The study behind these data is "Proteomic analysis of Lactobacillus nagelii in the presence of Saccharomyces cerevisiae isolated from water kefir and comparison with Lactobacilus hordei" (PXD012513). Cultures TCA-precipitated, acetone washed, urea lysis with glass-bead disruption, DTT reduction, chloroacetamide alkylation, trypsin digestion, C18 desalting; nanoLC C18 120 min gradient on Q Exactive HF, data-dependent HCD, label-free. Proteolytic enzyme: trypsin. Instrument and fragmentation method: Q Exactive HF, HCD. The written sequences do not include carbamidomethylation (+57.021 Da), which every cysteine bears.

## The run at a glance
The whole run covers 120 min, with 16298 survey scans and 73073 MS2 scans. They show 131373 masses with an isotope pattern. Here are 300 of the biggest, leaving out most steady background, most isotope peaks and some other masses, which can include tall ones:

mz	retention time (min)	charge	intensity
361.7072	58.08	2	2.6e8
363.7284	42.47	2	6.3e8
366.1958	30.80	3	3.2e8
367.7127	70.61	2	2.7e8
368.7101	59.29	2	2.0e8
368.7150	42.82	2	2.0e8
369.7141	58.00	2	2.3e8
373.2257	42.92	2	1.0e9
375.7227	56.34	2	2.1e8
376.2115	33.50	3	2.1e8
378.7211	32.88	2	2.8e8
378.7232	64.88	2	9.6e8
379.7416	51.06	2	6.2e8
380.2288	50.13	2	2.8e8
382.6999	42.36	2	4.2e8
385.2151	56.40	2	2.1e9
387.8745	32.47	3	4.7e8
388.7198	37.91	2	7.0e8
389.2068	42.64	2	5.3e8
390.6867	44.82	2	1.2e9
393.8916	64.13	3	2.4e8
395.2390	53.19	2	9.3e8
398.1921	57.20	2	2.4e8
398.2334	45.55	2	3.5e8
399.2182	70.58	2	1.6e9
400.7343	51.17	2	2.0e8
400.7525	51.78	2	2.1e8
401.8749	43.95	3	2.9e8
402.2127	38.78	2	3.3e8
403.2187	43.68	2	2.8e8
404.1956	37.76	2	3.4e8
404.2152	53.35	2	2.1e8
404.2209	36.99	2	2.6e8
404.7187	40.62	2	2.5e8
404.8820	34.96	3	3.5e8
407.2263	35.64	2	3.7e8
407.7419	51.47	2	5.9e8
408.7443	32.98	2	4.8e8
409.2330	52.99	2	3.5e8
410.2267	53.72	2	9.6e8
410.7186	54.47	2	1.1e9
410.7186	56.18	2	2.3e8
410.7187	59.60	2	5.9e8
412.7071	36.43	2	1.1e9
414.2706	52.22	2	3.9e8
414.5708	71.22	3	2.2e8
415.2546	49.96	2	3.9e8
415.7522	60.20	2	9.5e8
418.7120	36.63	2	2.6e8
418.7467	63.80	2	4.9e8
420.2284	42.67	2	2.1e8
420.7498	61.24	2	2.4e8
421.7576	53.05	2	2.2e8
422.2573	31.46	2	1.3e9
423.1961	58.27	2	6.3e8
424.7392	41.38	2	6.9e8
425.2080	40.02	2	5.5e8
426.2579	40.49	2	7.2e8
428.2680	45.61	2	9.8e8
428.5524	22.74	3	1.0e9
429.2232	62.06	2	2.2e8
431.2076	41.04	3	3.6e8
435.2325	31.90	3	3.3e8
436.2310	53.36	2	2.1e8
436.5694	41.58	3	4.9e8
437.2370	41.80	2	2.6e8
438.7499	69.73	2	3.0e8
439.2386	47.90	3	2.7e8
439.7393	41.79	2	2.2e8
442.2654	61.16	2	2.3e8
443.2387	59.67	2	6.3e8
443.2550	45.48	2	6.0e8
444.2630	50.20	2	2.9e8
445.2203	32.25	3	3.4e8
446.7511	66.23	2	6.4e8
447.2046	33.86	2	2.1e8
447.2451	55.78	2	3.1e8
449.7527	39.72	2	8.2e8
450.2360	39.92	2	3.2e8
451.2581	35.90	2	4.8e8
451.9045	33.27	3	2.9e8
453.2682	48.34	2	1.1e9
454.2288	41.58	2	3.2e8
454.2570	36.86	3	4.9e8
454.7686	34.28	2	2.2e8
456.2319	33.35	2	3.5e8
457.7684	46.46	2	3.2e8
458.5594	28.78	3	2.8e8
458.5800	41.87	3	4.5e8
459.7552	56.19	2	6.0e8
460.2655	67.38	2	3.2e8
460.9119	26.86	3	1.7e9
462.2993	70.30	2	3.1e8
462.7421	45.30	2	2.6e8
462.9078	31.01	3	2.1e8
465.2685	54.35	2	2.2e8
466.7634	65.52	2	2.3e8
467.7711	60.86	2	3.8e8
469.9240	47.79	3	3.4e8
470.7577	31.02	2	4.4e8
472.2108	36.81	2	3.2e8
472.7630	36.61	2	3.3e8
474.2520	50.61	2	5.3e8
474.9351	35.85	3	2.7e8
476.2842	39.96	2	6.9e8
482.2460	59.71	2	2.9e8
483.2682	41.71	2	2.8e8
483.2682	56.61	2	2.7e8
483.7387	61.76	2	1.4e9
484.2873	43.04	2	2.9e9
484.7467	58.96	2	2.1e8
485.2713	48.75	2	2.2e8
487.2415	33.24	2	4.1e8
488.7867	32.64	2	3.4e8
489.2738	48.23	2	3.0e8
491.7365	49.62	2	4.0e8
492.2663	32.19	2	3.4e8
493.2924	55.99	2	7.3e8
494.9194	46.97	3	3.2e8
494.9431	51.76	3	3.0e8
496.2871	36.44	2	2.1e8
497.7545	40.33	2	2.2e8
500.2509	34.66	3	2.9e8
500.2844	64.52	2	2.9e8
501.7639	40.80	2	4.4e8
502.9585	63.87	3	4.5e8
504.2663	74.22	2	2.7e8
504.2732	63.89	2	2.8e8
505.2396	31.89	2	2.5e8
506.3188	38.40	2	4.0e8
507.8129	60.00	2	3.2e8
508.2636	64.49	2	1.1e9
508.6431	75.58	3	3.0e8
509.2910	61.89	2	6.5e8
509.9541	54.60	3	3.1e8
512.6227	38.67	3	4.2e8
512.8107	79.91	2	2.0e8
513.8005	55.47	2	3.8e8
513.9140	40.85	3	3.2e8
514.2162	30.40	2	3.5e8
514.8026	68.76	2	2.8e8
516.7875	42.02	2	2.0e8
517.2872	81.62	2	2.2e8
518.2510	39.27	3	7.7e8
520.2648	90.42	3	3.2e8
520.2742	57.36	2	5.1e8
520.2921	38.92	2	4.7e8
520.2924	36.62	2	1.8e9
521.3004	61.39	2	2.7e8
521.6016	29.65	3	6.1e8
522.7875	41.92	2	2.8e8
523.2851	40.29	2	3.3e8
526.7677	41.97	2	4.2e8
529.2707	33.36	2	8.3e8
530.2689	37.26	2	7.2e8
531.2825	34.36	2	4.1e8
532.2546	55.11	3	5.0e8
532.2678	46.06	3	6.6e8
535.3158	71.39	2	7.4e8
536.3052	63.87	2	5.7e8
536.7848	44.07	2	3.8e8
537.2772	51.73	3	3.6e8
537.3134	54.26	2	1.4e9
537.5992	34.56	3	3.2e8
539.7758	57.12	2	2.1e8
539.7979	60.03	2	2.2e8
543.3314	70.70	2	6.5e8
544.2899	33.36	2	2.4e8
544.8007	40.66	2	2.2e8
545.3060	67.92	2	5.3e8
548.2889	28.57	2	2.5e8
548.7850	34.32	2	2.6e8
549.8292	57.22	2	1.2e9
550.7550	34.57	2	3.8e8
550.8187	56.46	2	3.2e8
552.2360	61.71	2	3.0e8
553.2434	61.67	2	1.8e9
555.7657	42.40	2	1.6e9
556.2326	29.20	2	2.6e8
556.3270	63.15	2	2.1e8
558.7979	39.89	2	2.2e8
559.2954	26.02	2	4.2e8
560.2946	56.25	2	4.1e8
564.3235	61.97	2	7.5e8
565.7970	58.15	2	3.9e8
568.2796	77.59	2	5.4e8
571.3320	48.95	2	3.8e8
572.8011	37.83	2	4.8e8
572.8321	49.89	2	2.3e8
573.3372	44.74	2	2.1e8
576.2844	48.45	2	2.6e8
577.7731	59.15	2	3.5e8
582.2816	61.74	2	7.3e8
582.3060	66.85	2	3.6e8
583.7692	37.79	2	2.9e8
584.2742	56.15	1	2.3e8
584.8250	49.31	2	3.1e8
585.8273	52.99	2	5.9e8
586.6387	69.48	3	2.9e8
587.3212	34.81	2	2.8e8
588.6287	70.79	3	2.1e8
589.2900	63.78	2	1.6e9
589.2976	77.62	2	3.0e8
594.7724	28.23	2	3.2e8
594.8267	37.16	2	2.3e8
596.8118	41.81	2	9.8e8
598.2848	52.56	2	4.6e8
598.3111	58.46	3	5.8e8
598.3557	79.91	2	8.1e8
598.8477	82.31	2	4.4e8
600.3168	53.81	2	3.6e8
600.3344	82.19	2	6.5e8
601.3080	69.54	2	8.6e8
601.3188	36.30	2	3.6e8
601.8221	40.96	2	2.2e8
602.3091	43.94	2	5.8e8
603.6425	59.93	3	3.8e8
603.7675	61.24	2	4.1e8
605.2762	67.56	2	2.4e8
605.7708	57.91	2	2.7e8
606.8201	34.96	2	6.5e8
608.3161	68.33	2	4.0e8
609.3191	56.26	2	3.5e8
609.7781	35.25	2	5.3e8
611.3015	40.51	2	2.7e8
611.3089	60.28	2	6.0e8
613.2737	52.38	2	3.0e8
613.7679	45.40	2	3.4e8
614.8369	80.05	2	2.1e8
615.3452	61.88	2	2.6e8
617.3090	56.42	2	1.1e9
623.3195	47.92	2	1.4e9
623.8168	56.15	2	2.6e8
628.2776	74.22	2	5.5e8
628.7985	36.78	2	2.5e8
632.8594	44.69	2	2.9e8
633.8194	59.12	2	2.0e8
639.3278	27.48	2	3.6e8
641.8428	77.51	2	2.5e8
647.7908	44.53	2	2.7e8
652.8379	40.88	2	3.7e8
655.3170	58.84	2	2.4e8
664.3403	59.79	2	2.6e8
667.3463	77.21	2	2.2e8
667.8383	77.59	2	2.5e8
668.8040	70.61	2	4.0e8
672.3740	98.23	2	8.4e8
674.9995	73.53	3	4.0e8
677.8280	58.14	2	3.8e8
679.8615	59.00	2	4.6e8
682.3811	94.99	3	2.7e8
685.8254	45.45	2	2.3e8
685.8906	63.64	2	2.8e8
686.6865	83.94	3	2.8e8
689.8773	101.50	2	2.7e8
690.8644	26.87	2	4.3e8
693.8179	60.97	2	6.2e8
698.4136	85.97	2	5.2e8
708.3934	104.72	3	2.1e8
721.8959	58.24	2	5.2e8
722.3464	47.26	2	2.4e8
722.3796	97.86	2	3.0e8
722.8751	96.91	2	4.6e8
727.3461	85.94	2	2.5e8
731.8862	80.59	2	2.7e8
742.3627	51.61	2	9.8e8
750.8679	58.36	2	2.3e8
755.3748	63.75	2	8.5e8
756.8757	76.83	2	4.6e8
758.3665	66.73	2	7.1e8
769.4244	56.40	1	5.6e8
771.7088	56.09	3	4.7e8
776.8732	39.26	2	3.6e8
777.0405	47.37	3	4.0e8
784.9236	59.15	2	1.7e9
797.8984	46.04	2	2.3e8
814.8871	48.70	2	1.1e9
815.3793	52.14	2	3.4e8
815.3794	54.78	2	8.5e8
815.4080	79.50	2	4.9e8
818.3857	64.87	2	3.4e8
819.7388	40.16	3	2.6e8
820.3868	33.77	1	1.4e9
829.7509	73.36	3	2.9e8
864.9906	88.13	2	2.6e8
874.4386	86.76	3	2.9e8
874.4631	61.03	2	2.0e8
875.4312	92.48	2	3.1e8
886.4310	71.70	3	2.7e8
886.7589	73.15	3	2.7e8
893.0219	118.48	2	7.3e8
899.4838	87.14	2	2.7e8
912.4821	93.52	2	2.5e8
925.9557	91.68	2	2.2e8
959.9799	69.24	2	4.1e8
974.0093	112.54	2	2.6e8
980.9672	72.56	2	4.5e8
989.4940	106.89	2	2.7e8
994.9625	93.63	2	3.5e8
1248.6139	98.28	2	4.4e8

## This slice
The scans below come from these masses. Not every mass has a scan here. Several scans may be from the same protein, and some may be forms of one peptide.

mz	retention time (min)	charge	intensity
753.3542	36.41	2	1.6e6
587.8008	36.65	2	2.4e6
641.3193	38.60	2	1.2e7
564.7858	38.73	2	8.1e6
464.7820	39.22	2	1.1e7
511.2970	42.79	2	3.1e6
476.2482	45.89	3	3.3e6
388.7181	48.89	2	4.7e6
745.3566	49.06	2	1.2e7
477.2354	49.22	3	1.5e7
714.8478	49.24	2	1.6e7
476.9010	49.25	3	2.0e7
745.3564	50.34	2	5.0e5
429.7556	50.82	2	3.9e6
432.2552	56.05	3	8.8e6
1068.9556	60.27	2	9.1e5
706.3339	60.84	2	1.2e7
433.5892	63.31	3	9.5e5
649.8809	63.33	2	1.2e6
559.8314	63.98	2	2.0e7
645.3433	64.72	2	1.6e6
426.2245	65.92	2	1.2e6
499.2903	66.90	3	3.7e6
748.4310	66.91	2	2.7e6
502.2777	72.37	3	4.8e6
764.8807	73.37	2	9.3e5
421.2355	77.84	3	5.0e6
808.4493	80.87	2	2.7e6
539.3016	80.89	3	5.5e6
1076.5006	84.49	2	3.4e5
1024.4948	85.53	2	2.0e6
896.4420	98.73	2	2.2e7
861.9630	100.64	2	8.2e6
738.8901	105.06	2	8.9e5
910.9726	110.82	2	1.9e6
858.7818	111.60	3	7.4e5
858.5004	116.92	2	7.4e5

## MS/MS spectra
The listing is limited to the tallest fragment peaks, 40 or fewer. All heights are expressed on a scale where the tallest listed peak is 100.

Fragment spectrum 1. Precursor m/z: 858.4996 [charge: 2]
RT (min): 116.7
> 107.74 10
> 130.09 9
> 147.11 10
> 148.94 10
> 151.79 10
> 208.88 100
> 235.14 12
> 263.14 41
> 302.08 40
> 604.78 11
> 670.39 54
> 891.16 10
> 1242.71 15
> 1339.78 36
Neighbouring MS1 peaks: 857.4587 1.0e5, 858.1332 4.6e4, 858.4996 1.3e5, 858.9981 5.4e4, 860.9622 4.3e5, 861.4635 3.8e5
Peptide: YVIPPLGNQFINLVK via the M+1 peak
Probability correct: 90%
Source protein: Glutamine ABC transporter permease (BSQ49_01045, A0A3S6QM16, Liquorilactobacillus hordei)
Labelled peaks: {"y1-17": 130.09, "y1": 147.11, "a2": 235.14, "b2": 263.14, "y12^2": 670.39, "b11": 1242.71, "y12": 1339.78}

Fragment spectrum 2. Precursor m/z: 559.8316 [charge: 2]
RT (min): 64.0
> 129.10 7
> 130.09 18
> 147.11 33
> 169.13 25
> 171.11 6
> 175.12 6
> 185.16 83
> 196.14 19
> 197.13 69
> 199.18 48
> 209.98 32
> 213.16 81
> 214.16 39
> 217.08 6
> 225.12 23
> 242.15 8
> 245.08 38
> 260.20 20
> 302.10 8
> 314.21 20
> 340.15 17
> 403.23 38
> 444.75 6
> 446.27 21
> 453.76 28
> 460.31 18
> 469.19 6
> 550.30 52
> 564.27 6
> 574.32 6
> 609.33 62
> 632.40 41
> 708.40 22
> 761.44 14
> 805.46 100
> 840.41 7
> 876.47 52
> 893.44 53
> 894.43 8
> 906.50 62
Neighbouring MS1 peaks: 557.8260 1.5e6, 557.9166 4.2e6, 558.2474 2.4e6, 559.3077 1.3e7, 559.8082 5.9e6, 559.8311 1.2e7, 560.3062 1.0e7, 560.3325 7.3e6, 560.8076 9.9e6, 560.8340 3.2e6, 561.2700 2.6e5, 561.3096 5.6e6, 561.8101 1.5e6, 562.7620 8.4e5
Peptide: VITPKEYLR
Probability correct: 55%
Source protein: ATP-dependent DNA helicase SRS2 (SRS2, P12954, Saccharomyces cerevisiae), if the peptide is right
Labelled peaks: {"y1": 175.12, "a2": 185.16, "b2": 213.16, "b3": 314.21, "y6^2": 403.23, "y7-18^2": 444.75, "y7^2": 453.76, "y5": 708.40, "y6": 805.46, "y7": 906.50}
Likely co-fragmented peptide: QLDEATSLIK (2+), giving y1 147.11, b2 242.15, y2 260.20, y4 460.31, y6 632.40, y7 761.44, y8 876.47

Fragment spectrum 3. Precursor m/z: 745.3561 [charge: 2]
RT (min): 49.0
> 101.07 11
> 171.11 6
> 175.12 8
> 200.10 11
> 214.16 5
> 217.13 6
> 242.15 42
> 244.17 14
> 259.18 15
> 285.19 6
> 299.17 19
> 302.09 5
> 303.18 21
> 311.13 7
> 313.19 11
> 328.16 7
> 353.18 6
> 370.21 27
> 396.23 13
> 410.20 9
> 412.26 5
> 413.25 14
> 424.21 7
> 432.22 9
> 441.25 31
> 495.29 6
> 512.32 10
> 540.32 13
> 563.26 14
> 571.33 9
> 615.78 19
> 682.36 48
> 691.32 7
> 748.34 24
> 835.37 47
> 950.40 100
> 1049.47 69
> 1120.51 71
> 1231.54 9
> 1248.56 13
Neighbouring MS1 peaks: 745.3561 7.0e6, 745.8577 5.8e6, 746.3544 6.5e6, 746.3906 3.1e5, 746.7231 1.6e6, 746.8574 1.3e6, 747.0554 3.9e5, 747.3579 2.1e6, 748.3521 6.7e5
Peptide: AGIQAVDSGQMEGAR
Probability correct: 99%
Source protein: Glutamine ABC transporter permease (BSQ49_01045, A0A3S6QM16, Liquorilactobacillus hordei)
Labelled peaks: {"a2": 101.07, "int(GI)": 171.11, "y1": 175.12, "int(QA)": 200.10, "a3": 214.16, "b3": 242.15, "int(GIQ)": 299.17, "y3": 303.18, "int(IQA)": 313.19, "b4-17": 353.18, "b4": 370.21, "int(IQAV)": 412.26, "a5": 413.25, "y4": 432.22, "b5": 441.25, "a6": 512.32, "b6": 540.32, "y5": 563.26, "y12-18^2": 615.78, "y6": 691.32, "y7": 748.34, "y8": 835.37, "y9": 950.40, "y10": 1049.47, "y11": 1120.51, "y12-17": 1231.54, "y12": 1248.56}

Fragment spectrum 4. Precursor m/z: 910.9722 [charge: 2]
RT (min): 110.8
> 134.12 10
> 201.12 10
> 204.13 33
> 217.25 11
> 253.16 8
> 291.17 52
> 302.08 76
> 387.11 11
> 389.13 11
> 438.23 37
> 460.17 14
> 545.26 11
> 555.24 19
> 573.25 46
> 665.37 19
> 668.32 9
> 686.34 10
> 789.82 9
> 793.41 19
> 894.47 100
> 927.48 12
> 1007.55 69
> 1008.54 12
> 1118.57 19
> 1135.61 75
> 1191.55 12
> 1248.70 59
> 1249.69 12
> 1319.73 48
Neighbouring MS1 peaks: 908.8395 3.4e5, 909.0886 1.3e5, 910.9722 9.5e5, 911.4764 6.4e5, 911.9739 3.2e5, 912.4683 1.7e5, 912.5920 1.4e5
Peptide: LSGDEALQITQNLFSGK
Probability correct: 99%
Source protein: tRNA modification GTPase MnmE (mnmE, A0A3S6QRC1, Liquorilactobacillus hordei)
Labelled peaks: {"b2": 201.12, "y2": 204.13, "y3": 291.17, "int(SGDE)": 389.13, "y4": 438.23, "a6": 545.26, "b6-18": 555.24, "b6": 573.25, "y6": 665.37, "b7-18": 668.32, "b7": 686.34, "y7": 793.41, "y8": 894.47, "b9": 927.48, "y9": 1007.55, "y10-17": 1118.57, "y10": 1135.61, "y11": 1248.70, "y12": 1319.73}

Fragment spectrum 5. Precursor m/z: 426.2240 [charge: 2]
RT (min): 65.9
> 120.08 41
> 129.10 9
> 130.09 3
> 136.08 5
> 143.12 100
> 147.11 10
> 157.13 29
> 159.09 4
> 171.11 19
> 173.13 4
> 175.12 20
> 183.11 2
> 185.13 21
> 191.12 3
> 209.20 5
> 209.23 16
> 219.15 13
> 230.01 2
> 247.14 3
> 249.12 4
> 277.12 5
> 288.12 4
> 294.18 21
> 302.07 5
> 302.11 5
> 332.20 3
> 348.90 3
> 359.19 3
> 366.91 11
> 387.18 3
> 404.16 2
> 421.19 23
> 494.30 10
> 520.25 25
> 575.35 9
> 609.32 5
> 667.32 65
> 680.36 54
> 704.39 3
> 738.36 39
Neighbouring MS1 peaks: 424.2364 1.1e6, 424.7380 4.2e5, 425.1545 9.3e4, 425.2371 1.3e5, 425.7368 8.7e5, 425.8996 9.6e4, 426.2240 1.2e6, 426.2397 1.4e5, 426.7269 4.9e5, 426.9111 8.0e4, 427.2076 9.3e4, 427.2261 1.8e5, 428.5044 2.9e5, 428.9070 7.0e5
Peptide: IAFVMDR
Probability correct: 99%
Source protein: Ferrous iron transport protein B (BSQ49_08545, A0A3Q8CXX1, Liquorilactobacillus hordei)
Labelled peaks: {"immonium F": 120.08, "a2": 157.13, "y1": 175.12, "b2": 185.13, "int(FV-28)": 219.15, "int(FV)": 247.14, "b3": 332.20, "y3-17": 404.16, "y3": 421.19, "y4": 520.25, "y5": 667.32, "y6": 738.36}

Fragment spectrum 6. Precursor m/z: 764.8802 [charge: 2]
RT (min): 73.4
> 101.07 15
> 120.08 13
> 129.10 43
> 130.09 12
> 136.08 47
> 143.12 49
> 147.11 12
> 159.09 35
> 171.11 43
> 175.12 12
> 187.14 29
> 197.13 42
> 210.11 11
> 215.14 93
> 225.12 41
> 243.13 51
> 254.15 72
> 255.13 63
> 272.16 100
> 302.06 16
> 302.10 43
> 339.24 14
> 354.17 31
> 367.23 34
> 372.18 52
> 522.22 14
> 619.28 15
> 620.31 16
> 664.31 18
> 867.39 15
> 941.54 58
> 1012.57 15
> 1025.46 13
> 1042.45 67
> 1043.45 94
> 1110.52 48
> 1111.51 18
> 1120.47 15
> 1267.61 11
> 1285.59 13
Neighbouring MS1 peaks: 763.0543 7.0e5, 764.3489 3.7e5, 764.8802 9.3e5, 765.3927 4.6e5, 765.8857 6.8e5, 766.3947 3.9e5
Peptide: no reliable match

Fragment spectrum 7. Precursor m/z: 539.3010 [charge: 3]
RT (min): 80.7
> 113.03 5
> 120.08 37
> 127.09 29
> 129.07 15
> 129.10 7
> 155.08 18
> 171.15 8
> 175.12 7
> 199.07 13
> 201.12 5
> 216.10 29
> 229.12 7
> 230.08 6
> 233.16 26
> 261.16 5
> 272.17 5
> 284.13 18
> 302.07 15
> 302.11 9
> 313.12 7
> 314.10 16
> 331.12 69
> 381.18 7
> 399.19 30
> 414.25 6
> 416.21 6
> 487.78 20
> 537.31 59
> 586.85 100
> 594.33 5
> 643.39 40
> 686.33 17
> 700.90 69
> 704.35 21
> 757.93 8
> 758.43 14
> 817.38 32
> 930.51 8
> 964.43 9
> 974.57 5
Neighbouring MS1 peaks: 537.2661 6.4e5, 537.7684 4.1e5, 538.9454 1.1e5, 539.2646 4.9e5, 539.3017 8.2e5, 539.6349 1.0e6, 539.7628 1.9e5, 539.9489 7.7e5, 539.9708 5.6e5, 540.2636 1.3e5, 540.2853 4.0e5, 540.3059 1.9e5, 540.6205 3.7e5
Peptide: TNDIVVFNLATRPR
Probability correct: 99%
Source protein: Tautomerase family protein (BSQ49_11595, A0A3Q8CYA8, Liquorilactobacillus hordei)
Labelled peaks: {"immonium F": 120.08, "y1": 175.12, "b2-17": 199.07, "int(DI-28)": 201.12, "b2": 216.10, "int(DI)": 229.12, "int(ND)": 230.08, "y2": 272.17, "b3-18": 313.12, "b3-17": 314.10, "b3": 331.12, "y7^2": 414.25, "y8^2": 487.78, "y9^2": 537.31, "y10^2": 586.85, "y11^2": 643.39, "y12^2": 700.90, "y13^2": 757.93, "y13^2 13C": 758.43, "y8": 974.57}

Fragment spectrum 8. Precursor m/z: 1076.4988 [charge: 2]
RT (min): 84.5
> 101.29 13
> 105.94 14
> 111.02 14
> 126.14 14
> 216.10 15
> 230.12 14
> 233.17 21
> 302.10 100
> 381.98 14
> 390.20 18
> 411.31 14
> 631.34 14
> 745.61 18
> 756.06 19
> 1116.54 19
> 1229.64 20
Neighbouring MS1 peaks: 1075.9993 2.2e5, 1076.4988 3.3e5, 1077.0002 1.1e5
Peptide: LFECDEQINEELQLNEK via the M+1 peak
Probability correct: 90%
Source protein: Ferrous iron transport protein B (BSQ49_08545, A0A3Q8CXX1, Liquorilactobacillus hordei)
Labelled peaks: {"a2": 233.17, "b3": 390.20, "y5": 631.34, "y9": 1116.54, "y10": 1229.64}

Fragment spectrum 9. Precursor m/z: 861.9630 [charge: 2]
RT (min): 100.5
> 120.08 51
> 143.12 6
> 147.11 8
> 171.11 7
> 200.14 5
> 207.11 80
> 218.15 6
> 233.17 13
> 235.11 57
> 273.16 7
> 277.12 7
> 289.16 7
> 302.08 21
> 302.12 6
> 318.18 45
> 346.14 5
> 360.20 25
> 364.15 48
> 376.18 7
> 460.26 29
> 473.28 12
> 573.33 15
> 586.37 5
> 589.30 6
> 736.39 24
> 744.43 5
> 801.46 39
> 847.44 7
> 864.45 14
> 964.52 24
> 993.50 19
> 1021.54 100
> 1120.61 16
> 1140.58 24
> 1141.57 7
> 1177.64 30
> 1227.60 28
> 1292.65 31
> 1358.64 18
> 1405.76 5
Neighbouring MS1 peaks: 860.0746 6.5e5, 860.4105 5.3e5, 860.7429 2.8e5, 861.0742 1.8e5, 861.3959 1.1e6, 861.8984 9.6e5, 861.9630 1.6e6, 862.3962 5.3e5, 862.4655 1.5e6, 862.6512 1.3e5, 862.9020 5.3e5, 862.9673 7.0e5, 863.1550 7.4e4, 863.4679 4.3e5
Peptide: GIFIDGVGYGSALIANR
Probability correct: 99%
Source protein: Ribose-5-phosphate isomerase (BSQ49_05320, A0A3S6QTN1, Liquorilactobacillus hordei)
Labelled peaks: {"immonium F": 120.08, "a2": 143.12, "b2": 171.11, "y2": 289.16, "b3": 318.18, "y3": 360.20, "int(FID)": 376.18, "y4": 473.28, "y5": 586.37, "y7": 744.43, "y8": 801.46, "y9": 964.52, "y10": 1021.54, "y11": 1120.61, "y12": 1177.64, "y13": 1292.65, "y14": 1405.76}
Likely co-fragmented peptide: SFEMSFEQYLNQAK (2+), giving y1 147.11, y2 218.15, b2 235.11, b3 364.15, y4 460.26, y5 573.33, y7 864.45, y8 993.50, y10 1227.60, y11 1358.64

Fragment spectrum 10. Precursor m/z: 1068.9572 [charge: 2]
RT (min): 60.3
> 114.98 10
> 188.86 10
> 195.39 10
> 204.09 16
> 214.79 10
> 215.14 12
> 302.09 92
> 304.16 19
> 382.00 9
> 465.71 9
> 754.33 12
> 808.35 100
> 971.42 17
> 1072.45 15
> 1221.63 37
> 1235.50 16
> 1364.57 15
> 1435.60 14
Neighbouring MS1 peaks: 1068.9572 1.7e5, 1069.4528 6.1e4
Peptide: EIESNQAEYTYPEYDER via the M+1 peak
Probability correct: 90%
Source protein: Ferrous iron transport protein B (BSQ49_08545, A0A3Q8CXX1, Liquorilactobacillus hordei)
Labelled peaks: {"a2": 215.14, "y2": 304.16, "b7-18": 754.33, "y6": 808.35, "y7": 971.42, "y8": 1072.45, "y9": 1235.50, "y10": 1364.57, "y11": 1435.60}

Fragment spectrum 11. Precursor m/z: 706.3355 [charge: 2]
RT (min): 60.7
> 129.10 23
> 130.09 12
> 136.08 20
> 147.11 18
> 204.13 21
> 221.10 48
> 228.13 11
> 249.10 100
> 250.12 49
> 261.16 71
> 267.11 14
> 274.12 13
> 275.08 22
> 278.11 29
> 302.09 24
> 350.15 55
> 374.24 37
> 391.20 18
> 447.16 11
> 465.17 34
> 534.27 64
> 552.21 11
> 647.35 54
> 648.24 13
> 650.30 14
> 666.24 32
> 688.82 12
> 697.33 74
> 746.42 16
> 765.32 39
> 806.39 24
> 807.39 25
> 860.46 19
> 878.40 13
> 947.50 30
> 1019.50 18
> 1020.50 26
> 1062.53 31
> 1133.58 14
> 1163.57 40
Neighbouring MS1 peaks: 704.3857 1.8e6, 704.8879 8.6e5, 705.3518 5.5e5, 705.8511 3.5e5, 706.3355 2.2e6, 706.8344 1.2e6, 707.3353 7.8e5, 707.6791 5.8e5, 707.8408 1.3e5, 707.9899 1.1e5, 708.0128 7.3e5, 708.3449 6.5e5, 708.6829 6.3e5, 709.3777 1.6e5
Peptide: [Gln->pyro-Glu]-QHTDSNVLCLGGK
Probability correct: 99%
Source protein: Ribose-5-phosphate isomerase (BSQ49_05320, A0A3S6QTN1, Liquorilactobacillus hordei)
Labelled peaks: {"y1-18": 129.10, "y1-17": 130.09, "y1": 147.11, "y2": 204.13, "a2": 221.10, "int(LGG)": 228.13, "b2": 249.10, "y3": 261.16, "int(LC)": 274.12, "b3": 350.15, "y4": 374.24, "b4-18": 447.16, "b4": 465.17, "y5": 534.27, "b5": 552.21, "y6": 647.35, "b6-18": 648.24, "b6": 666.24, "precursor-18^2": 697.33, "y7": 746.42, "b7": 765.32, "b8": 878.40, "y9": 947.50, "y10": 1062.53, "y11": 1163.57}

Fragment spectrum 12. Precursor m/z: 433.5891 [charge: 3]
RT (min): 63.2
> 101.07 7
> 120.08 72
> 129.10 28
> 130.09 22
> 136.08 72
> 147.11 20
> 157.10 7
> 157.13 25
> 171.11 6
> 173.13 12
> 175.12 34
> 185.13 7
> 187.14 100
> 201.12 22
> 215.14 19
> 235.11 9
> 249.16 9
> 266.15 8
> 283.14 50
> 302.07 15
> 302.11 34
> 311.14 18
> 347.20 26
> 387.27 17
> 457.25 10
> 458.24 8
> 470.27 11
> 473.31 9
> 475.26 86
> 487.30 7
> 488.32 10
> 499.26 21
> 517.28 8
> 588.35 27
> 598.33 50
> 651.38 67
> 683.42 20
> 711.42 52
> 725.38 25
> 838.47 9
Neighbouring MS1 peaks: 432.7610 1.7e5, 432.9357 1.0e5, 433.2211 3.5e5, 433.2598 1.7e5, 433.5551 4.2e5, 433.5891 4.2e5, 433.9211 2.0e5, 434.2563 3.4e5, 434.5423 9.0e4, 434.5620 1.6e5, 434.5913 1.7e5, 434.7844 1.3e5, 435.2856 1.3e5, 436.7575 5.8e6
Peptide: ARIEQLLQTAR
Probability correct: 98%
Source protein: tRNA modification GTPase MnmE (mnmE, A0A3S6QRC1, Liquorilactobacillus hordei)
Labelled peaks: {"immonium Q": 101.07, "y1": 175.12, "y3": 347.20, "y4-18": 457.25, "y4-17": 458.24, "b4": 470.27, "y4": 475.26, "y5": 588.35, "b5": 598.33, "y6-18": 683.42, "b6": 711.42}

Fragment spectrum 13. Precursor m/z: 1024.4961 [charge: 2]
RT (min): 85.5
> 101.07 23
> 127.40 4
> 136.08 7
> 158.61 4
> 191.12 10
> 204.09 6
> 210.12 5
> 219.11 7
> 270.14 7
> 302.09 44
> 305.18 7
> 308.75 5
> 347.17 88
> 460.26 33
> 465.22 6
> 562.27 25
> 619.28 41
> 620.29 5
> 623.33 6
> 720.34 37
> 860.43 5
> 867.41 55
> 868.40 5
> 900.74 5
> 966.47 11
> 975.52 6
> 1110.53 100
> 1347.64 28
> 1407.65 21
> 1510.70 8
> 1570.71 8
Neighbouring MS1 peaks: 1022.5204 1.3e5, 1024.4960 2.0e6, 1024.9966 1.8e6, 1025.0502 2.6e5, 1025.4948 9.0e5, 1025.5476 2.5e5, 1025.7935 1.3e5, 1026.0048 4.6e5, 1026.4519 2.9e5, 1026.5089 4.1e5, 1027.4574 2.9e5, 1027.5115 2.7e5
Peptide: DRKMTIM[Oxidation]LTTFMPCSAK via the M+1 peak
Probability correct: 45%
Runners-up: DRKMTIMLTTFM[Oxidation]PCSAK via the M+1 peak [20%]; DRKM[Oxidation]TIMLTTFMPCSAK via the M+1 peak [10%]
Source protein: Ferrous iron transport protein B (BSQ49_08545, A0A3Q8CXX1, Liquorilactobacillus hordei), if the peptide is right
Labelled peaks under the best match: {"y3": 305.18, "y4": 465.22, "y5": 562.27, "y16^2": 966.47}

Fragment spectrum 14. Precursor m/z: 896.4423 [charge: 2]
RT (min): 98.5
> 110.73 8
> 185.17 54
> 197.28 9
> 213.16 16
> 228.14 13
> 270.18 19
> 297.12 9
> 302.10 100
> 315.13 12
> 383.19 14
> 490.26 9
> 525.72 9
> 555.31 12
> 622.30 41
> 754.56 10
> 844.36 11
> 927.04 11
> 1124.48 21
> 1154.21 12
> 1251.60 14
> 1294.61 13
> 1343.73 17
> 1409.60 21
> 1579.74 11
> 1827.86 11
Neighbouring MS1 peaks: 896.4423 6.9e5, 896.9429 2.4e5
Peptide: VLGIDAVVCQDPFCAK
Probability correct: 90%
Source protein: Ribose-5-phosphate isomerase (BSQ49_05320, A0A3S6QTN1, Liquorilactobacillus hordei)
Labelled peaks: {"a2": 185.17, "b2": 213.16, "b3": 270.18, "y5": 622.30, "y9": 1124.48, "y11": 1294.61, "y12": 1409.60, "y14": 1579.74}

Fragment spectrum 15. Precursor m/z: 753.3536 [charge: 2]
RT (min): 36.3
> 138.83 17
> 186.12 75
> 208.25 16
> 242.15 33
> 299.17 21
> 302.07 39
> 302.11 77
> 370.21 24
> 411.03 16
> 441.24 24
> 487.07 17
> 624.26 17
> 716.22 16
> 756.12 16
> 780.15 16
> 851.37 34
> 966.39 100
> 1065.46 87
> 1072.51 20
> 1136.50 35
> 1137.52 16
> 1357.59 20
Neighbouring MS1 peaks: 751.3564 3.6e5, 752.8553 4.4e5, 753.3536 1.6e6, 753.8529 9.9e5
Against scan 3, this peptide measures about 16.00 Da heavier. Shared peaks include scan 3's b3, b4 and b5. Shifted by that mass: that scan's y8 to 851.37, y9 to 966.39, y10 to 1065.46, y11 to 1136.50.
Peptide: AGIQAVDSGQM[Oxidation]EGAR
Probability correct: 90%
Source protein: Glutamine ABC transporter permease (BSQ49_01045, A0A3S6QM16, Liquorilactobacillus hordei)
Labelled peaks: {"b3": 242.15, "int(GIQ)": 299.17, "b4": 370.21, "b5": 441.24, "y12-17^2": 624.26, "y8": 851.37, "y9": 966.39, "y10": 1065.46, "y11-64": 1072.51, "y11": 1136.50}

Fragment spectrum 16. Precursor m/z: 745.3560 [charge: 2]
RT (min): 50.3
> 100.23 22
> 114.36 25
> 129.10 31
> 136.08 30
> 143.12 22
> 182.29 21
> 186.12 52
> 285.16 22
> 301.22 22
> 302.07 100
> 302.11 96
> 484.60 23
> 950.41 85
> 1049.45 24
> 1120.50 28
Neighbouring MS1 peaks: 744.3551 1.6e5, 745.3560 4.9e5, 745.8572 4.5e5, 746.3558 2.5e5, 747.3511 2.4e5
The same precursor as scan 3. Shared peaks include that scan's y9, y10 and y11.
Peptide: AGIQAVDSGQMEGAR
Probability correct: 60%
Source protein: Glutamine ABC transporter permease (BSQ49_01045, A0A3S6QM16, Liquorilactobacillus hordei), if the peptide is right
Labelled peaks: {"y9": 950.41, "y10": 1049.45, "y11": 1120.50}

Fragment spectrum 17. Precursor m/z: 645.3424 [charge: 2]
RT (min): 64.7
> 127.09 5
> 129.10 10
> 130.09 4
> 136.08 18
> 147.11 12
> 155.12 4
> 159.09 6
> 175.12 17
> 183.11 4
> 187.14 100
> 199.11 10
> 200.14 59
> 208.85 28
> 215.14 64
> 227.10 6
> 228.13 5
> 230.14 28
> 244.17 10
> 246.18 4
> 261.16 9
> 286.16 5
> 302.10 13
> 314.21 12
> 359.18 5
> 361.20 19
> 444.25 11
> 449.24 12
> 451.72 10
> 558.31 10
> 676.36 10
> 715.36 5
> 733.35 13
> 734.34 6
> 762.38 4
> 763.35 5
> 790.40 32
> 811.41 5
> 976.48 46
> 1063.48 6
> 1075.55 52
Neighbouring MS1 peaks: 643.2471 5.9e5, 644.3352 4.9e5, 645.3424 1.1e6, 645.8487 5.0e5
Peptide: TIVWNNLSSQK
Probability correct: 90%
Source protein: Nucleotidyltransferase (BSQ49_03435, A0A3Q8C940, Liquorilactobacillus hordei)
Labelled peaks: {"y1-18": 129.10, "y1-17": 130.09, "y1": 147.11, "immonium W": 159.09, "a2": 187.14, "int(NL-28)": 200.14, "b2": 215.14, "int(NL)": 228.13, "int(VW)": 286.16, "b3": 314.21, "y4": 449.24, "y6": 676.36, "y7": 790.40, "y8": 976.48, "y9": 1075.55}

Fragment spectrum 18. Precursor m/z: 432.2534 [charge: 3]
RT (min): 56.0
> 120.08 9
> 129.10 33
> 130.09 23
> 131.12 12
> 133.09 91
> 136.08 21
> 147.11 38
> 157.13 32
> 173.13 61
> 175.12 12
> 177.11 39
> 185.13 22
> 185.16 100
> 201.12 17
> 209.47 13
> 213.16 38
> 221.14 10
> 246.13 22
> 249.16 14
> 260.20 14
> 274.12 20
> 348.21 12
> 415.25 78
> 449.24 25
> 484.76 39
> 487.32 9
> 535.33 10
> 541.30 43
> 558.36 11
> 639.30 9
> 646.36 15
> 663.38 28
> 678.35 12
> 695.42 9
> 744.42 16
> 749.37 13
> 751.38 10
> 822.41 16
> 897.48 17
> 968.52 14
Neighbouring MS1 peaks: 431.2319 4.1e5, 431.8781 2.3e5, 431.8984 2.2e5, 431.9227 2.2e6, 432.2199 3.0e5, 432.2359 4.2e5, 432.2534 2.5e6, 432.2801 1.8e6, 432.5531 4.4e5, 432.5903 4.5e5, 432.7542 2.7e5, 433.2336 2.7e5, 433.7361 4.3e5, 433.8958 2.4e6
Peptide: IVLASDHAGVALK via the M+1 peak
Probability correct: 90%
Source protein: Ribose-5-phosphate isomerase (BSQ49_05320, A0A3S6QTN1, Liquorilactobacillus hordei)
Labelled peaks: {"y1-18": 129.10, "y1-17": 130.09, "y1": 147.11, "a2": 185.16, "b2": 213.16, "y2": 260.20, "y7^2": 348.21, "y9^2": 449.24, "y10^2": 484.76, "y5": 487.32, "y11^2": 541.30, "y6": 558.36, "y7": 695.42, "y9": 897.48, "y10": 968.52}

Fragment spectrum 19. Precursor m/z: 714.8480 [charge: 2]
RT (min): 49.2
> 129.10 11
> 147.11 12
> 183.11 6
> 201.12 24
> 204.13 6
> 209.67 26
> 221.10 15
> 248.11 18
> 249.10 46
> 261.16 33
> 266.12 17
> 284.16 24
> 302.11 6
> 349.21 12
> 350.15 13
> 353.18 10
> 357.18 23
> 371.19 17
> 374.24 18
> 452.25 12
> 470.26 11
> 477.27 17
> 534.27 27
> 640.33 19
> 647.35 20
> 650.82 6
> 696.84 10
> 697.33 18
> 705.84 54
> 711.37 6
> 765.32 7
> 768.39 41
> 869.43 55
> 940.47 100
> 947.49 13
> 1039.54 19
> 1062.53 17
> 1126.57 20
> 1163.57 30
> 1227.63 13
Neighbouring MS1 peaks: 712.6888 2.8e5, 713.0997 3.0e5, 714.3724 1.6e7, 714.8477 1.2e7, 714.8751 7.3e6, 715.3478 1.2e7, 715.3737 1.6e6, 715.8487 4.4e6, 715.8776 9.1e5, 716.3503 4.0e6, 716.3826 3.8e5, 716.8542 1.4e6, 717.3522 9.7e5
Against scan 11, the neutral mass is about 17.02 Da heavier. The peaks in common include scan 11's y2, y3, y4, y5, y6, y9, y10 and y11. Moved by the same mass: scan 11's b2 to 266.12.
Peptide: QHTDSNVLCLGGK
Probability correct: 99%
Source protein: Ribose-5-phosphate isomerase (BSQ49_05320, A0A3S6QTN1, Liquorilactobacillus hordei)
Labelled peaks: {"y1-18": 129.10, "y1": 147.11, "y2": 204.13, "b2-18": 248.11, "b2-17": 249.10, "y3": 261.16, "b2": 266.12, "b3-17": 350.15, "y4": 374.24, "y5": 534.27, "y6": 647.35, "y12^2": 650.82, "precursor-18^2": 705.84, "b7-17": 765.32, "y9": 947.49, "y10": 1062.53, "y11": 1163.57}

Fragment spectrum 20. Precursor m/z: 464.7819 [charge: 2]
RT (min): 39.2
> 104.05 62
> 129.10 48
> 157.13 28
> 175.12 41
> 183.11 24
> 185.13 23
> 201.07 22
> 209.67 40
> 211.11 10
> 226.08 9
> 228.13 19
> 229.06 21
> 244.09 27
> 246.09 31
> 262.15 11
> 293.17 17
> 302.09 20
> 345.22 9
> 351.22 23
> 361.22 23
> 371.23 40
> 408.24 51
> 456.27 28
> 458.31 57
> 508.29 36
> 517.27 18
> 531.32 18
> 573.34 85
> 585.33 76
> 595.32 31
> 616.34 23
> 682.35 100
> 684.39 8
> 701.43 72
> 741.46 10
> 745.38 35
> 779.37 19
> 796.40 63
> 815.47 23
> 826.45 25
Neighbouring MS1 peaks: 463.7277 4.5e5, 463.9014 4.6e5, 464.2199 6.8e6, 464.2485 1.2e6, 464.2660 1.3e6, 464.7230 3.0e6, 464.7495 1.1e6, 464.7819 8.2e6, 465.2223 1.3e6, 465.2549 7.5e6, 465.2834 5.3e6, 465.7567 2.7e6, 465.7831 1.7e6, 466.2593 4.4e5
Peptide: LNKDLGLR
Probability correct: 99%
Source protein: Tautomerase family protein (BSQ49_11595, A0A3Q8CYA8, Liquorilactobacillus hordei)
Labelled peaks: {"y1": 175.12, "b2-17": 211.11, "b2": 228.13, "y3": 345.22, "y6^2": 351.22, "y7^2": 408.24, "precursor-17^2": 456.27, "y4": 458.31, "y5": 573.34, "y6": 701.43, "y7": 815.47}
Likely co-fragmented peptide: MNSSFVSR (2+), giving b2 246.09, y2 262.15, y3 361.22, y4 508.29, y5 595.32, y6 682.35, y7 796.40

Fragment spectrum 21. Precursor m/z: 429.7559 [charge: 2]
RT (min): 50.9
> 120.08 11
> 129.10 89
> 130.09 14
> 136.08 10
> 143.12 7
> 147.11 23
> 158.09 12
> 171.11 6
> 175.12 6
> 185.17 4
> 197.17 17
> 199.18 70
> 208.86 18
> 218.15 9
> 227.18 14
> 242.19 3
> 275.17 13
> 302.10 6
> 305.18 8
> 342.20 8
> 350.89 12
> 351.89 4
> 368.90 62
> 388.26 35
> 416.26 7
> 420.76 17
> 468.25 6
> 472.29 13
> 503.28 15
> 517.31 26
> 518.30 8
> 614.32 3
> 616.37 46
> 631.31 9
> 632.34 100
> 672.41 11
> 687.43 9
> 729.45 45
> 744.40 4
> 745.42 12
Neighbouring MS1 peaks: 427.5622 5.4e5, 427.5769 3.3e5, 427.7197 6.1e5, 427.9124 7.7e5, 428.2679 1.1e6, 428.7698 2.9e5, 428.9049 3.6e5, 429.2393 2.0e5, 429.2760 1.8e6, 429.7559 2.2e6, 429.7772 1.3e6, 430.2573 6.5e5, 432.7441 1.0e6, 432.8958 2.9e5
Peptide: LIDTAGIR
Probability correct: 99%
Source protein: tRNA modification GTPase MnmE (mnmE, A0A3S6QRC1, Liquorilactobacillus hordei)
Labelled peaks: {"y1-17": 158.09, "y1": 175.12, "a2": 199.18, "b2": 227.18, "b3": 342.20, "y4": 416.26, "y5": 517.31, "y6-18": 614.32, "y6": 632.34, "y7": 745.42}
Likely co-fragmented peptide: KLLDLGAK (2+), giving y1 147.11, y2 218.15, b2 242.19, y3 275.17, y4 388.26, y5 503.28, y6 616.37, y7 729.45

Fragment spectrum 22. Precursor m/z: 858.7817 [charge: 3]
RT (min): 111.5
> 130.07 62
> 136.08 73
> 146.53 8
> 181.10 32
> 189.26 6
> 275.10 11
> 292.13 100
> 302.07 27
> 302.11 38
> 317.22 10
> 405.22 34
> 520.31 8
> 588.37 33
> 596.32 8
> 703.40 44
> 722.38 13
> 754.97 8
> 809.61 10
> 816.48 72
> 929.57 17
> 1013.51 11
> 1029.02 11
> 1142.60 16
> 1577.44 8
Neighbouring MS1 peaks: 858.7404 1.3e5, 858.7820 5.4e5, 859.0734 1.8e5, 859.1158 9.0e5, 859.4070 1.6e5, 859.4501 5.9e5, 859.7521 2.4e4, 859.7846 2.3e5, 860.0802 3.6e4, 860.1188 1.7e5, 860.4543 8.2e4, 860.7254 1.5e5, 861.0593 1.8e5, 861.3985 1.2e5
Peptide: YQILTQHEPFEMQILDTGLGIK
Probability correct: 90%
Source protein: Tautomerase family protein (BSQ49_11595, A0A3Q8CYA8, Liquorilactobacillus hordei)
Labelled peaks: {"immonium Y": 136.08, "b2-17": 275.10, "b2": 292.13, "y3": 317.22, "b3": 405.22, "y10-18^2": 520.31, "y6": 588.37, "y7": 703.40, "y8": 816.48, "y9": 929.57, "b8": 1013.51, "y18^2": 1029.02}

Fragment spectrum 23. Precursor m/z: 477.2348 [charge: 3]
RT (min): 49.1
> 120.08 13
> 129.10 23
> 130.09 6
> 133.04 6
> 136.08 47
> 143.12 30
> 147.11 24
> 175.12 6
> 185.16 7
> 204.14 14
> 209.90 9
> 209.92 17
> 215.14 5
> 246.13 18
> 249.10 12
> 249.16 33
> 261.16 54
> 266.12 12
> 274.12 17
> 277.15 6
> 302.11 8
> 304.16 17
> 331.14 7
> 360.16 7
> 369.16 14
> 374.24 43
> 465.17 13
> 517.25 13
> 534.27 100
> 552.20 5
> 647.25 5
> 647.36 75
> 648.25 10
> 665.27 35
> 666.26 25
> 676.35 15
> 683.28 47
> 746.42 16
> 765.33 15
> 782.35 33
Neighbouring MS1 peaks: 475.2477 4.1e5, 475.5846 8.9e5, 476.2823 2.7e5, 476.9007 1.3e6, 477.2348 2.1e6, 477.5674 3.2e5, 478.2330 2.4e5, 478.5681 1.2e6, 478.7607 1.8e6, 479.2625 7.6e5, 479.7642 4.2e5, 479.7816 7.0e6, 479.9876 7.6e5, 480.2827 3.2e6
Peptide: QHTDSNVLCLGGK via the M+1 peak
Probability correct: 99%
Source protein: Ribose-5-phosphate isomerase (BSQ49_05320, A0A3S6QTN1, Liquorilactobacillus hordei)
Labelled peaks: {"y1-18": 129.10, "y1-17": 130.09, "immonium C(cam)": 133.04, "y1": 147.11, "y2": 204.14, "int(LC-28)": 246.13, "b2-17": 249.10, "y3": 261.16, "b2": 266.12, "int(LC)": 274.12, "int(CLG)": 331.14, "y4": 374.24, "b4-17": 465.17, "y5-17": 517.25, "y5": 534.27, "b5-17": 552.20, "y6": 647.36, "b6-18": 665.27, "b6": 683.28, "y7": 746.42, "b7": 782.35}

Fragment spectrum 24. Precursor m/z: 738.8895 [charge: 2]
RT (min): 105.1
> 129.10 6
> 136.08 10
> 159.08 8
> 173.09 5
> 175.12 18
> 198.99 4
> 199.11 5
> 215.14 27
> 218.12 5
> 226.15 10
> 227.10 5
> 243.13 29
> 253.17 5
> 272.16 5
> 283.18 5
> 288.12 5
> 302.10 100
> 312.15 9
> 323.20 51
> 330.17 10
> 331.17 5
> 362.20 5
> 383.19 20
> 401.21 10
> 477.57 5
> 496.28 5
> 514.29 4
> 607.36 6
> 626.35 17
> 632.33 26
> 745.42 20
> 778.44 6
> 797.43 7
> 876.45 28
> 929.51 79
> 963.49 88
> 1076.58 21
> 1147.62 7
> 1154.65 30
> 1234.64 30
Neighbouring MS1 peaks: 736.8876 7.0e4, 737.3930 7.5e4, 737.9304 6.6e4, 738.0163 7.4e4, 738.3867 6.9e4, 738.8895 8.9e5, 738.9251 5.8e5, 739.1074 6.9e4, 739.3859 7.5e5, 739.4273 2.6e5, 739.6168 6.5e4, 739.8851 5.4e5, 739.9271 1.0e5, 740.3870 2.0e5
Peptide: LESALSMIQDTIR
Probability correct: 99%
Source protein: Ferrous iron transport protein B (BSQ49_08545, A0A3Q8CXX1, Liquorilactobacillus hordei)
Labelled peaks: {"int(SA)": 159.08, "y1": 175.12, "a2": 215.14, "b2": 243.13, "int(SAL)": 272.16, "int(ESA)": 288.12, "b3-18": 312.15, "b3": 330.17, "b4-18": 383.19, "b4": 401.21, "b5-18": 496.28, "b5": 514.29, "y5": 632.33, "y6": 745.42, "y7": 876.45, "y8": 963.49, "y9": 1076.58, "y10": 1147.62, "y11": 1234.64}

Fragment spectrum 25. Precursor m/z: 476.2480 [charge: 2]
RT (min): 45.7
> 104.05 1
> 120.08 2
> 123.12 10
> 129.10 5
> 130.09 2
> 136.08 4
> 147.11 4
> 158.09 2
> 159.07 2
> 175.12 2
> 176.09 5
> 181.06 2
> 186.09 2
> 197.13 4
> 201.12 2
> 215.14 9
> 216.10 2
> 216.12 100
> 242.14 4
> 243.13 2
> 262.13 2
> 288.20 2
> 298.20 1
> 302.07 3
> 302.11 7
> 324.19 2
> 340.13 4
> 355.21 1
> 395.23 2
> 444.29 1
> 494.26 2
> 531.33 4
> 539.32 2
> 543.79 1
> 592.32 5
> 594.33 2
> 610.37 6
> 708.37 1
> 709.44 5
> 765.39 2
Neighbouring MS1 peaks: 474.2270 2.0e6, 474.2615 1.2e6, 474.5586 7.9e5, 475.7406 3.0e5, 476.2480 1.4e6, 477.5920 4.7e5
Peptide: not identified

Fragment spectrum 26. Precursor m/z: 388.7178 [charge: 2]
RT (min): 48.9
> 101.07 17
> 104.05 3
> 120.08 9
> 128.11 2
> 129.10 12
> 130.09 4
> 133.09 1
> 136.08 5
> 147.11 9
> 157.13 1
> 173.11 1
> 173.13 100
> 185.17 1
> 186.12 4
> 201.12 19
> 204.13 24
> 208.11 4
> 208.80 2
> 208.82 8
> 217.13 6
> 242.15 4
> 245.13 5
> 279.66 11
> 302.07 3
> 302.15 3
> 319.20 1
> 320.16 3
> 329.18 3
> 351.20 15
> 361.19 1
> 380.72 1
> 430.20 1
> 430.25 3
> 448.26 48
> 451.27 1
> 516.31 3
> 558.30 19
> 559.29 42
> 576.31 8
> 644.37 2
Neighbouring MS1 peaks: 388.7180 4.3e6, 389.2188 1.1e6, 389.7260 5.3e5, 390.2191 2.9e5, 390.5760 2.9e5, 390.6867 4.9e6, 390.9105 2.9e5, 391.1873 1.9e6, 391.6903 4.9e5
Peptide: SLQPFGK
Probability correct: 99%
Source protein: Nucleotidyltransferase (BSQ49_03435, A0A3Q8C940, Liquorilactobacillus hordei)
Labelled peaks: {"immonium Q": 101.07, "immonium F": 120.08, "y1-18": 129.10, "y1-17": 130.09, "y1": 147.11, "a2": 173.13, "y2-18": 186.12, "b2": 201.12, "y2": 204.13, "int(PF-28)": 217.13, "int(LQ)": 242.15, "int(PF)": 245.13, "int(PFG)": 302.15, "b3": 329.18, "y3": 351.20, "y4": 448.26, "y5-17": 559.29, "y5": 576.31}

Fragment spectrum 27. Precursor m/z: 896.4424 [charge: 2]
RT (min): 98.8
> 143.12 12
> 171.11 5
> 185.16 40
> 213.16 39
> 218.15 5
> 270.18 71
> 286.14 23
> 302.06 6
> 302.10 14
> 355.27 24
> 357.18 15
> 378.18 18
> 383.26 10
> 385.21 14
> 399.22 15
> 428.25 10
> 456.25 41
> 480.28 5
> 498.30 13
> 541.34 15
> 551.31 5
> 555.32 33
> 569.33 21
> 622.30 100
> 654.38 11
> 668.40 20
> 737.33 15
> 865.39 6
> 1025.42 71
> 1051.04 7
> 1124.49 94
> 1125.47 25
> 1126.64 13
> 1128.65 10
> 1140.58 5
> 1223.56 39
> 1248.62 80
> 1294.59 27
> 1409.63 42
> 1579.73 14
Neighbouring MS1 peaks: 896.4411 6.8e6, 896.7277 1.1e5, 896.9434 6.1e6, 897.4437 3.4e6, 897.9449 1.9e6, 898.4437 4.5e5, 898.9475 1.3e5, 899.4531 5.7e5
Same precursor as scan 14 and at about the same time. The peaks in common include scan 14's b2, b3, y5, y9, y11, y12 and y14.
Peptide: VLGIDAVVCQDPFCAK
Probability correct: 99%
Source protein: Ribose-5-phosphate isomerase (BSQ49_05320, A0A3S6QTN1, Liquorilactobacillus hordei)
Labelled peaks: {"int(LG-28)": 143.12, "int(LG)": 171.11, "a2": 185.16, "b2": 213.16, "y2": 218.15, "b3": 270.18, "int(GID)": 286.14, "a4": 355.27, "int(GIDA)": 357.18, "y3": 378.18, "b4": 383.26, "int(DAVV)": 385.21, "int(LGID)": 399.22, "b5-18": 480.28, "b5": 498.30, "a6": 541.34, "b6-18": 551.31, "b6": 569.33, "y5": 622.30, "b7": 668.40, "y6": 737.33, "y7": 865.39, "y8": 1025.42, "y9": 1124.49, "y10": 1223.56, "y11": 1294.59, "y12": 1409.63, "y14": 1579.73}

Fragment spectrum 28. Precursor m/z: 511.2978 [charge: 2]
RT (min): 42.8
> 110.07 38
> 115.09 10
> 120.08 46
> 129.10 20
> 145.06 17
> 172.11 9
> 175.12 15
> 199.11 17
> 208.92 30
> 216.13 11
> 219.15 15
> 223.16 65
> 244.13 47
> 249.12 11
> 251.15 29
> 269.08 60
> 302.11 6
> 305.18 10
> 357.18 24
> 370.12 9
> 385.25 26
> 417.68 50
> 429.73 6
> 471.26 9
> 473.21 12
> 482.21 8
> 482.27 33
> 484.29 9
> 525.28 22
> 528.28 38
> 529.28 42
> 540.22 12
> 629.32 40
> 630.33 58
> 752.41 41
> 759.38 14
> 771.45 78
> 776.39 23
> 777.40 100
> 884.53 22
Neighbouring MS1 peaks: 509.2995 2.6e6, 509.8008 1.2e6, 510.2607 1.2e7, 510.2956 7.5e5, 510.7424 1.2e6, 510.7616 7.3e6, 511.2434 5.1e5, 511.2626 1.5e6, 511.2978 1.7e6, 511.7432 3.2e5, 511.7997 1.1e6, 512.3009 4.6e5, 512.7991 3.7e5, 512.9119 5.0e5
Peptide: HIGLLNQAR
Probability correct: 90%
Source protein: tRNA modification GTPase MnmE (mnmE, A0A3S6QRC1, Liquorilactobacillus hordei)
Labelled peaks: {"immonium H": 110.07, "y1": 175.12, "a2": 223.16, "b2": 251.15, "y7": 771.45, "y8": 884.53}

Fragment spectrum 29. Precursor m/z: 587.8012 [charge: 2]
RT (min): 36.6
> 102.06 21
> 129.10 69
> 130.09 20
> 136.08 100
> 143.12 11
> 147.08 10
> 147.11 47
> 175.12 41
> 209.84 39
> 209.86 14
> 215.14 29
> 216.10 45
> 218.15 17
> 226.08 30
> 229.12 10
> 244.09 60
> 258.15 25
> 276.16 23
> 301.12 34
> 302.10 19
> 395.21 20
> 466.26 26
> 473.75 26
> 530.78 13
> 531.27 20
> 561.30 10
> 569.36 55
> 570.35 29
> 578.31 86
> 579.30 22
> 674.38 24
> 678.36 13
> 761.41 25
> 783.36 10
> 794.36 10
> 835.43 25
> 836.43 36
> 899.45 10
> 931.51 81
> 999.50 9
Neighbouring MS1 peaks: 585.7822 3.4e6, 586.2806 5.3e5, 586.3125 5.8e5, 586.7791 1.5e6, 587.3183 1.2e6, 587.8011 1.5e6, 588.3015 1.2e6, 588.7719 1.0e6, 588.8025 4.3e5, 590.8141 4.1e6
Peptide: NEGIDKLEEK
Probability correct: 99%
Source protein: tRNA modification GTPase MnmE (mnmE, A0A3S6QRC1, Liquorilactobacillus hordei)
Labelled peaks: {"immonium E": 102.06, "y1-18": 129.10, "y1-17": 130.09, "y1": 147.11, "a2": 216.10, "b2-18": 226.08, "b2": 244.09, "y2-18": 258.15, "y2": 276.16, "b3": 301.12, "y8^2": 466.26, "y9^2": 530.78, "y6": 761.41, "b8": 899.45, "y8": 931.51}

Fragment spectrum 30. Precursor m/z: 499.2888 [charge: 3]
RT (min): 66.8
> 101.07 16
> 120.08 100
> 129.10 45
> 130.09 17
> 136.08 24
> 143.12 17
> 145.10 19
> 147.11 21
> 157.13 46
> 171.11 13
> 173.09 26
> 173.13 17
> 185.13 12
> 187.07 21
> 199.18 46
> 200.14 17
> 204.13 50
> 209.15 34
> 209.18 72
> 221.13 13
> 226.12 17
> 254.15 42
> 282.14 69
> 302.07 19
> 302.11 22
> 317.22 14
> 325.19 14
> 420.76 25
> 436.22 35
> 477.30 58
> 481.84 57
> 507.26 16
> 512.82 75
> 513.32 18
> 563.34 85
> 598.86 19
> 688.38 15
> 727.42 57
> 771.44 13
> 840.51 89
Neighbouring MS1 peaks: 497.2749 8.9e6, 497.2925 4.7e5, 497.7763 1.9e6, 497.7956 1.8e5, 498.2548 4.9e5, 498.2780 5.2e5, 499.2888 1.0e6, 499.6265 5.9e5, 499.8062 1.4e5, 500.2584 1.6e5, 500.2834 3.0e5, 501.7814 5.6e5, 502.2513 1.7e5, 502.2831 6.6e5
Peptide: EGLATAIIGRPNVGK
Probability correct: 99%
Source protein: tRNA modification GTPase MnmE (mnmE, A0A3S6QRC1, Liquorilactobacillus hordei)
Labelled peaks: {"y1-18": 129.10, "y1-17": 130.09, "int(GL-28)": 143.12, "int(AT-28)": 145.10, "y1": 147.11, "int(LA-28)": 157.13, "int(GL)": 171.11, "int(AT)": 173.09, "int(LA)": 185.13, "b2": 187.07, "y2": 204.13, "b3-18": 282.14, "y8^2": 420.76, "y9^2": 477.30, "y10^2": 512.82, "y11^2": 563.34, "y12^2": 598.86, "y7": 727.42, "y8": 840.51}

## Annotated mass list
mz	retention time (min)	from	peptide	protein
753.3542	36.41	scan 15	AGIQAVDSGQM[Oxidation]EGAR	Glutamine ABC transporter permease (A0A3S6QM16)
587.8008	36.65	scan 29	NEGIDKLEEK	mnmE
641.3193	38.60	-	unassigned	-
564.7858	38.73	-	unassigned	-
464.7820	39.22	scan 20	LNKDLGLR	Tautomerase family protein (A0A3Q8CYA8)
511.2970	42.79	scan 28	HIGLLNQAR	mnmE
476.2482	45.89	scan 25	unassigned	-
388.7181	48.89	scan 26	SLQPFGK	Nucleotidyltransferase (A0A3Q8C940)
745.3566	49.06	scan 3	AGIQAVDSGQMEGAR	Glutamine ABC transporter permease (A0A3S6QM16)
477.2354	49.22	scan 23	QHTDSNVLCLGGK via the M+1 peak	Ribose-5-phosphate isomerase (A0A3S6QTN1)
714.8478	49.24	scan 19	QHTDSNVLCLGGK	Ribose-5-phosphate isomerase (A0A3S6QTN1)
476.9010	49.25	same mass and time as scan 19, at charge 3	QHTDSNVLCLGGK	Ribose-5-phosphate isomerase (A0A3S6QTN1)
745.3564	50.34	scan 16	AGIQAVDSGQMEGAR (uncertain)	Glutamine ABC transporter permease (A0A3S6QM16), if the peptide is right
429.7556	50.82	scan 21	LIDTAGIR	mnmE
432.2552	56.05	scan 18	IVLASDHAGVALK via the M+1 peak	Ribose-5-phosphate isomerase (A0A3S6QTN1)
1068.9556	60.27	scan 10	EIESNQAEYTYPEYDER via the M+1 peak	Ferrous iron transport protein B (A0A3Q8CXX1)
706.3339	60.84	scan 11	[Gln->pyro-Glu]-QHTDSNVLCLGGK	Ribose-5-phosphate isomerase (A0A3S6QTN1)
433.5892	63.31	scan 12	ARIEQLLQTAR	mnmE
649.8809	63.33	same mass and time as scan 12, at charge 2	ARIEQLLQTAR	mnmE
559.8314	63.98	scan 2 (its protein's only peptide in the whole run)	VITPKEYLR (uncertain)	SRS2, if the peptide is right (rests on one peptide)
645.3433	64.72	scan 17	TIVWNNLSSQK	Nucleotidyltransferase (A0A3Q8C940)
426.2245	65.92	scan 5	IAFVMDR	Ferrous iron transport protein B (A0A3Q8CXX1)
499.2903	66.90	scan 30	EGLATAIIGRPNVGK	mnmE
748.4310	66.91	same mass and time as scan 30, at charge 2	EGLATAIIGRPNVGK	mnmE
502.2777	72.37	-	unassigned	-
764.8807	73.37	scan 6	unassigned	-
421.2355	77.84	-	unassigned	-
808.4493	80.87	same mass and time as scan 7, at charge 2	TNDIVVFNLATRPR	Tautomerase family protein (A0A3Q8CYA8)
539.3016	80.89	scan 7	TNDIVVFNLATRPR	Tautomerase family protein (A0A3Q8CYA8)
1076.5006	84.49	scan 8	LFECDEQINEELQLNEK via the M+1 peak	Ferrous iron transport protein B (A0A3Q8CXX1)
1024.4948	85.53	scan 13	DRKMTIM[Oxidation]LTTFMPCSAK via the M+1 peak (only a guess)	Ferrous iron transport protein B (A0A3Q8CXX1), if the peptide is right
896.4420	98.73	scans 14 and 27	VLGIDAVVCQDPFCAK	Ribose-5-phosphate isomerase (A0A3S6QTN1)
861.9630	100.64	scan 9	GIFIDGVGYGSALIANR	Ribose-5-phosphate isomerase (A0A3S6QTN1)
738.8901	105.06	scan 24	LESALSMIQDTIR	Ferrous iron transport protein B (A0A3Q8CXX1)
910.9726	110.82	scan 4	LSGDEALQITQNLFSGK	mnmE
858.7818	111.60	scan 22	YQILTQHEPFEMQILDTGLGIK	Tautomerase family protein (A0A3Q8CYA8)
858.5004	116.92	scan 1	YVIPPLGNQFINLVK via the M+1 peak	Glutamine ABC transporter permease (A0A3S6QM16)

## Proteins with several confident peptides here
- Scans 1, 3 and 15: 2 peptides of Glutamine ABC transporter permease (BSQ49_01045, A0A3S6QM16, Liquorilactobacillus hordei). These scans cover residues 106-120 and 141-155 of its 212 residues. Scan 16 may belong here too.
- Scans 4, 12, 21, 28, 29 and 30: 6 peptides of tRNA modification GTPase MnmE (mnmE, A0A3S6QRC1, Liquorilactobacillus hordei). These scans cover residues 29-45, 208-218, 225-239, 278-285, 370-379 and 402-410 of its 464 residues.
- Scans 5, 8, 10 and 24: 4 peptides of Ferrous iron transport protein B (BSQ49_08545, A0A3Q8CXX1, Liquorilactobacillus hordei). These scans cover residues 155-184, 199-215 and 373-379 of its 708 residues. Scan 13 may belong here too.
- Scans 7, 20 and 22: 3 peptides of Tautomerase family protein (BSQ49_11595, A0A3Q8CYA8, Liquorilactobacillus hordei). These scans cover residues 40-61, 63-76 and 92-99 of its 129 residues.
- Scans 9, 11, 14, 18, 19, 23 and 27: 4 peptides of Ribose-5-phosphate isomerase (BSQ49_05320, A0A3S6QTN1, Liquorilactobacillus hordei). These scans cover residues 3-15, 61-93 and 97-109 of its 155 residues.
- Scans 17 and 26: 2 peptides of Nucleotidyltransferase (BSQ49_03435, A0A3Q8C940, Liquorilactobacillus hordei). These scans cover residues 41-51 and 101-107 of its 185 residues.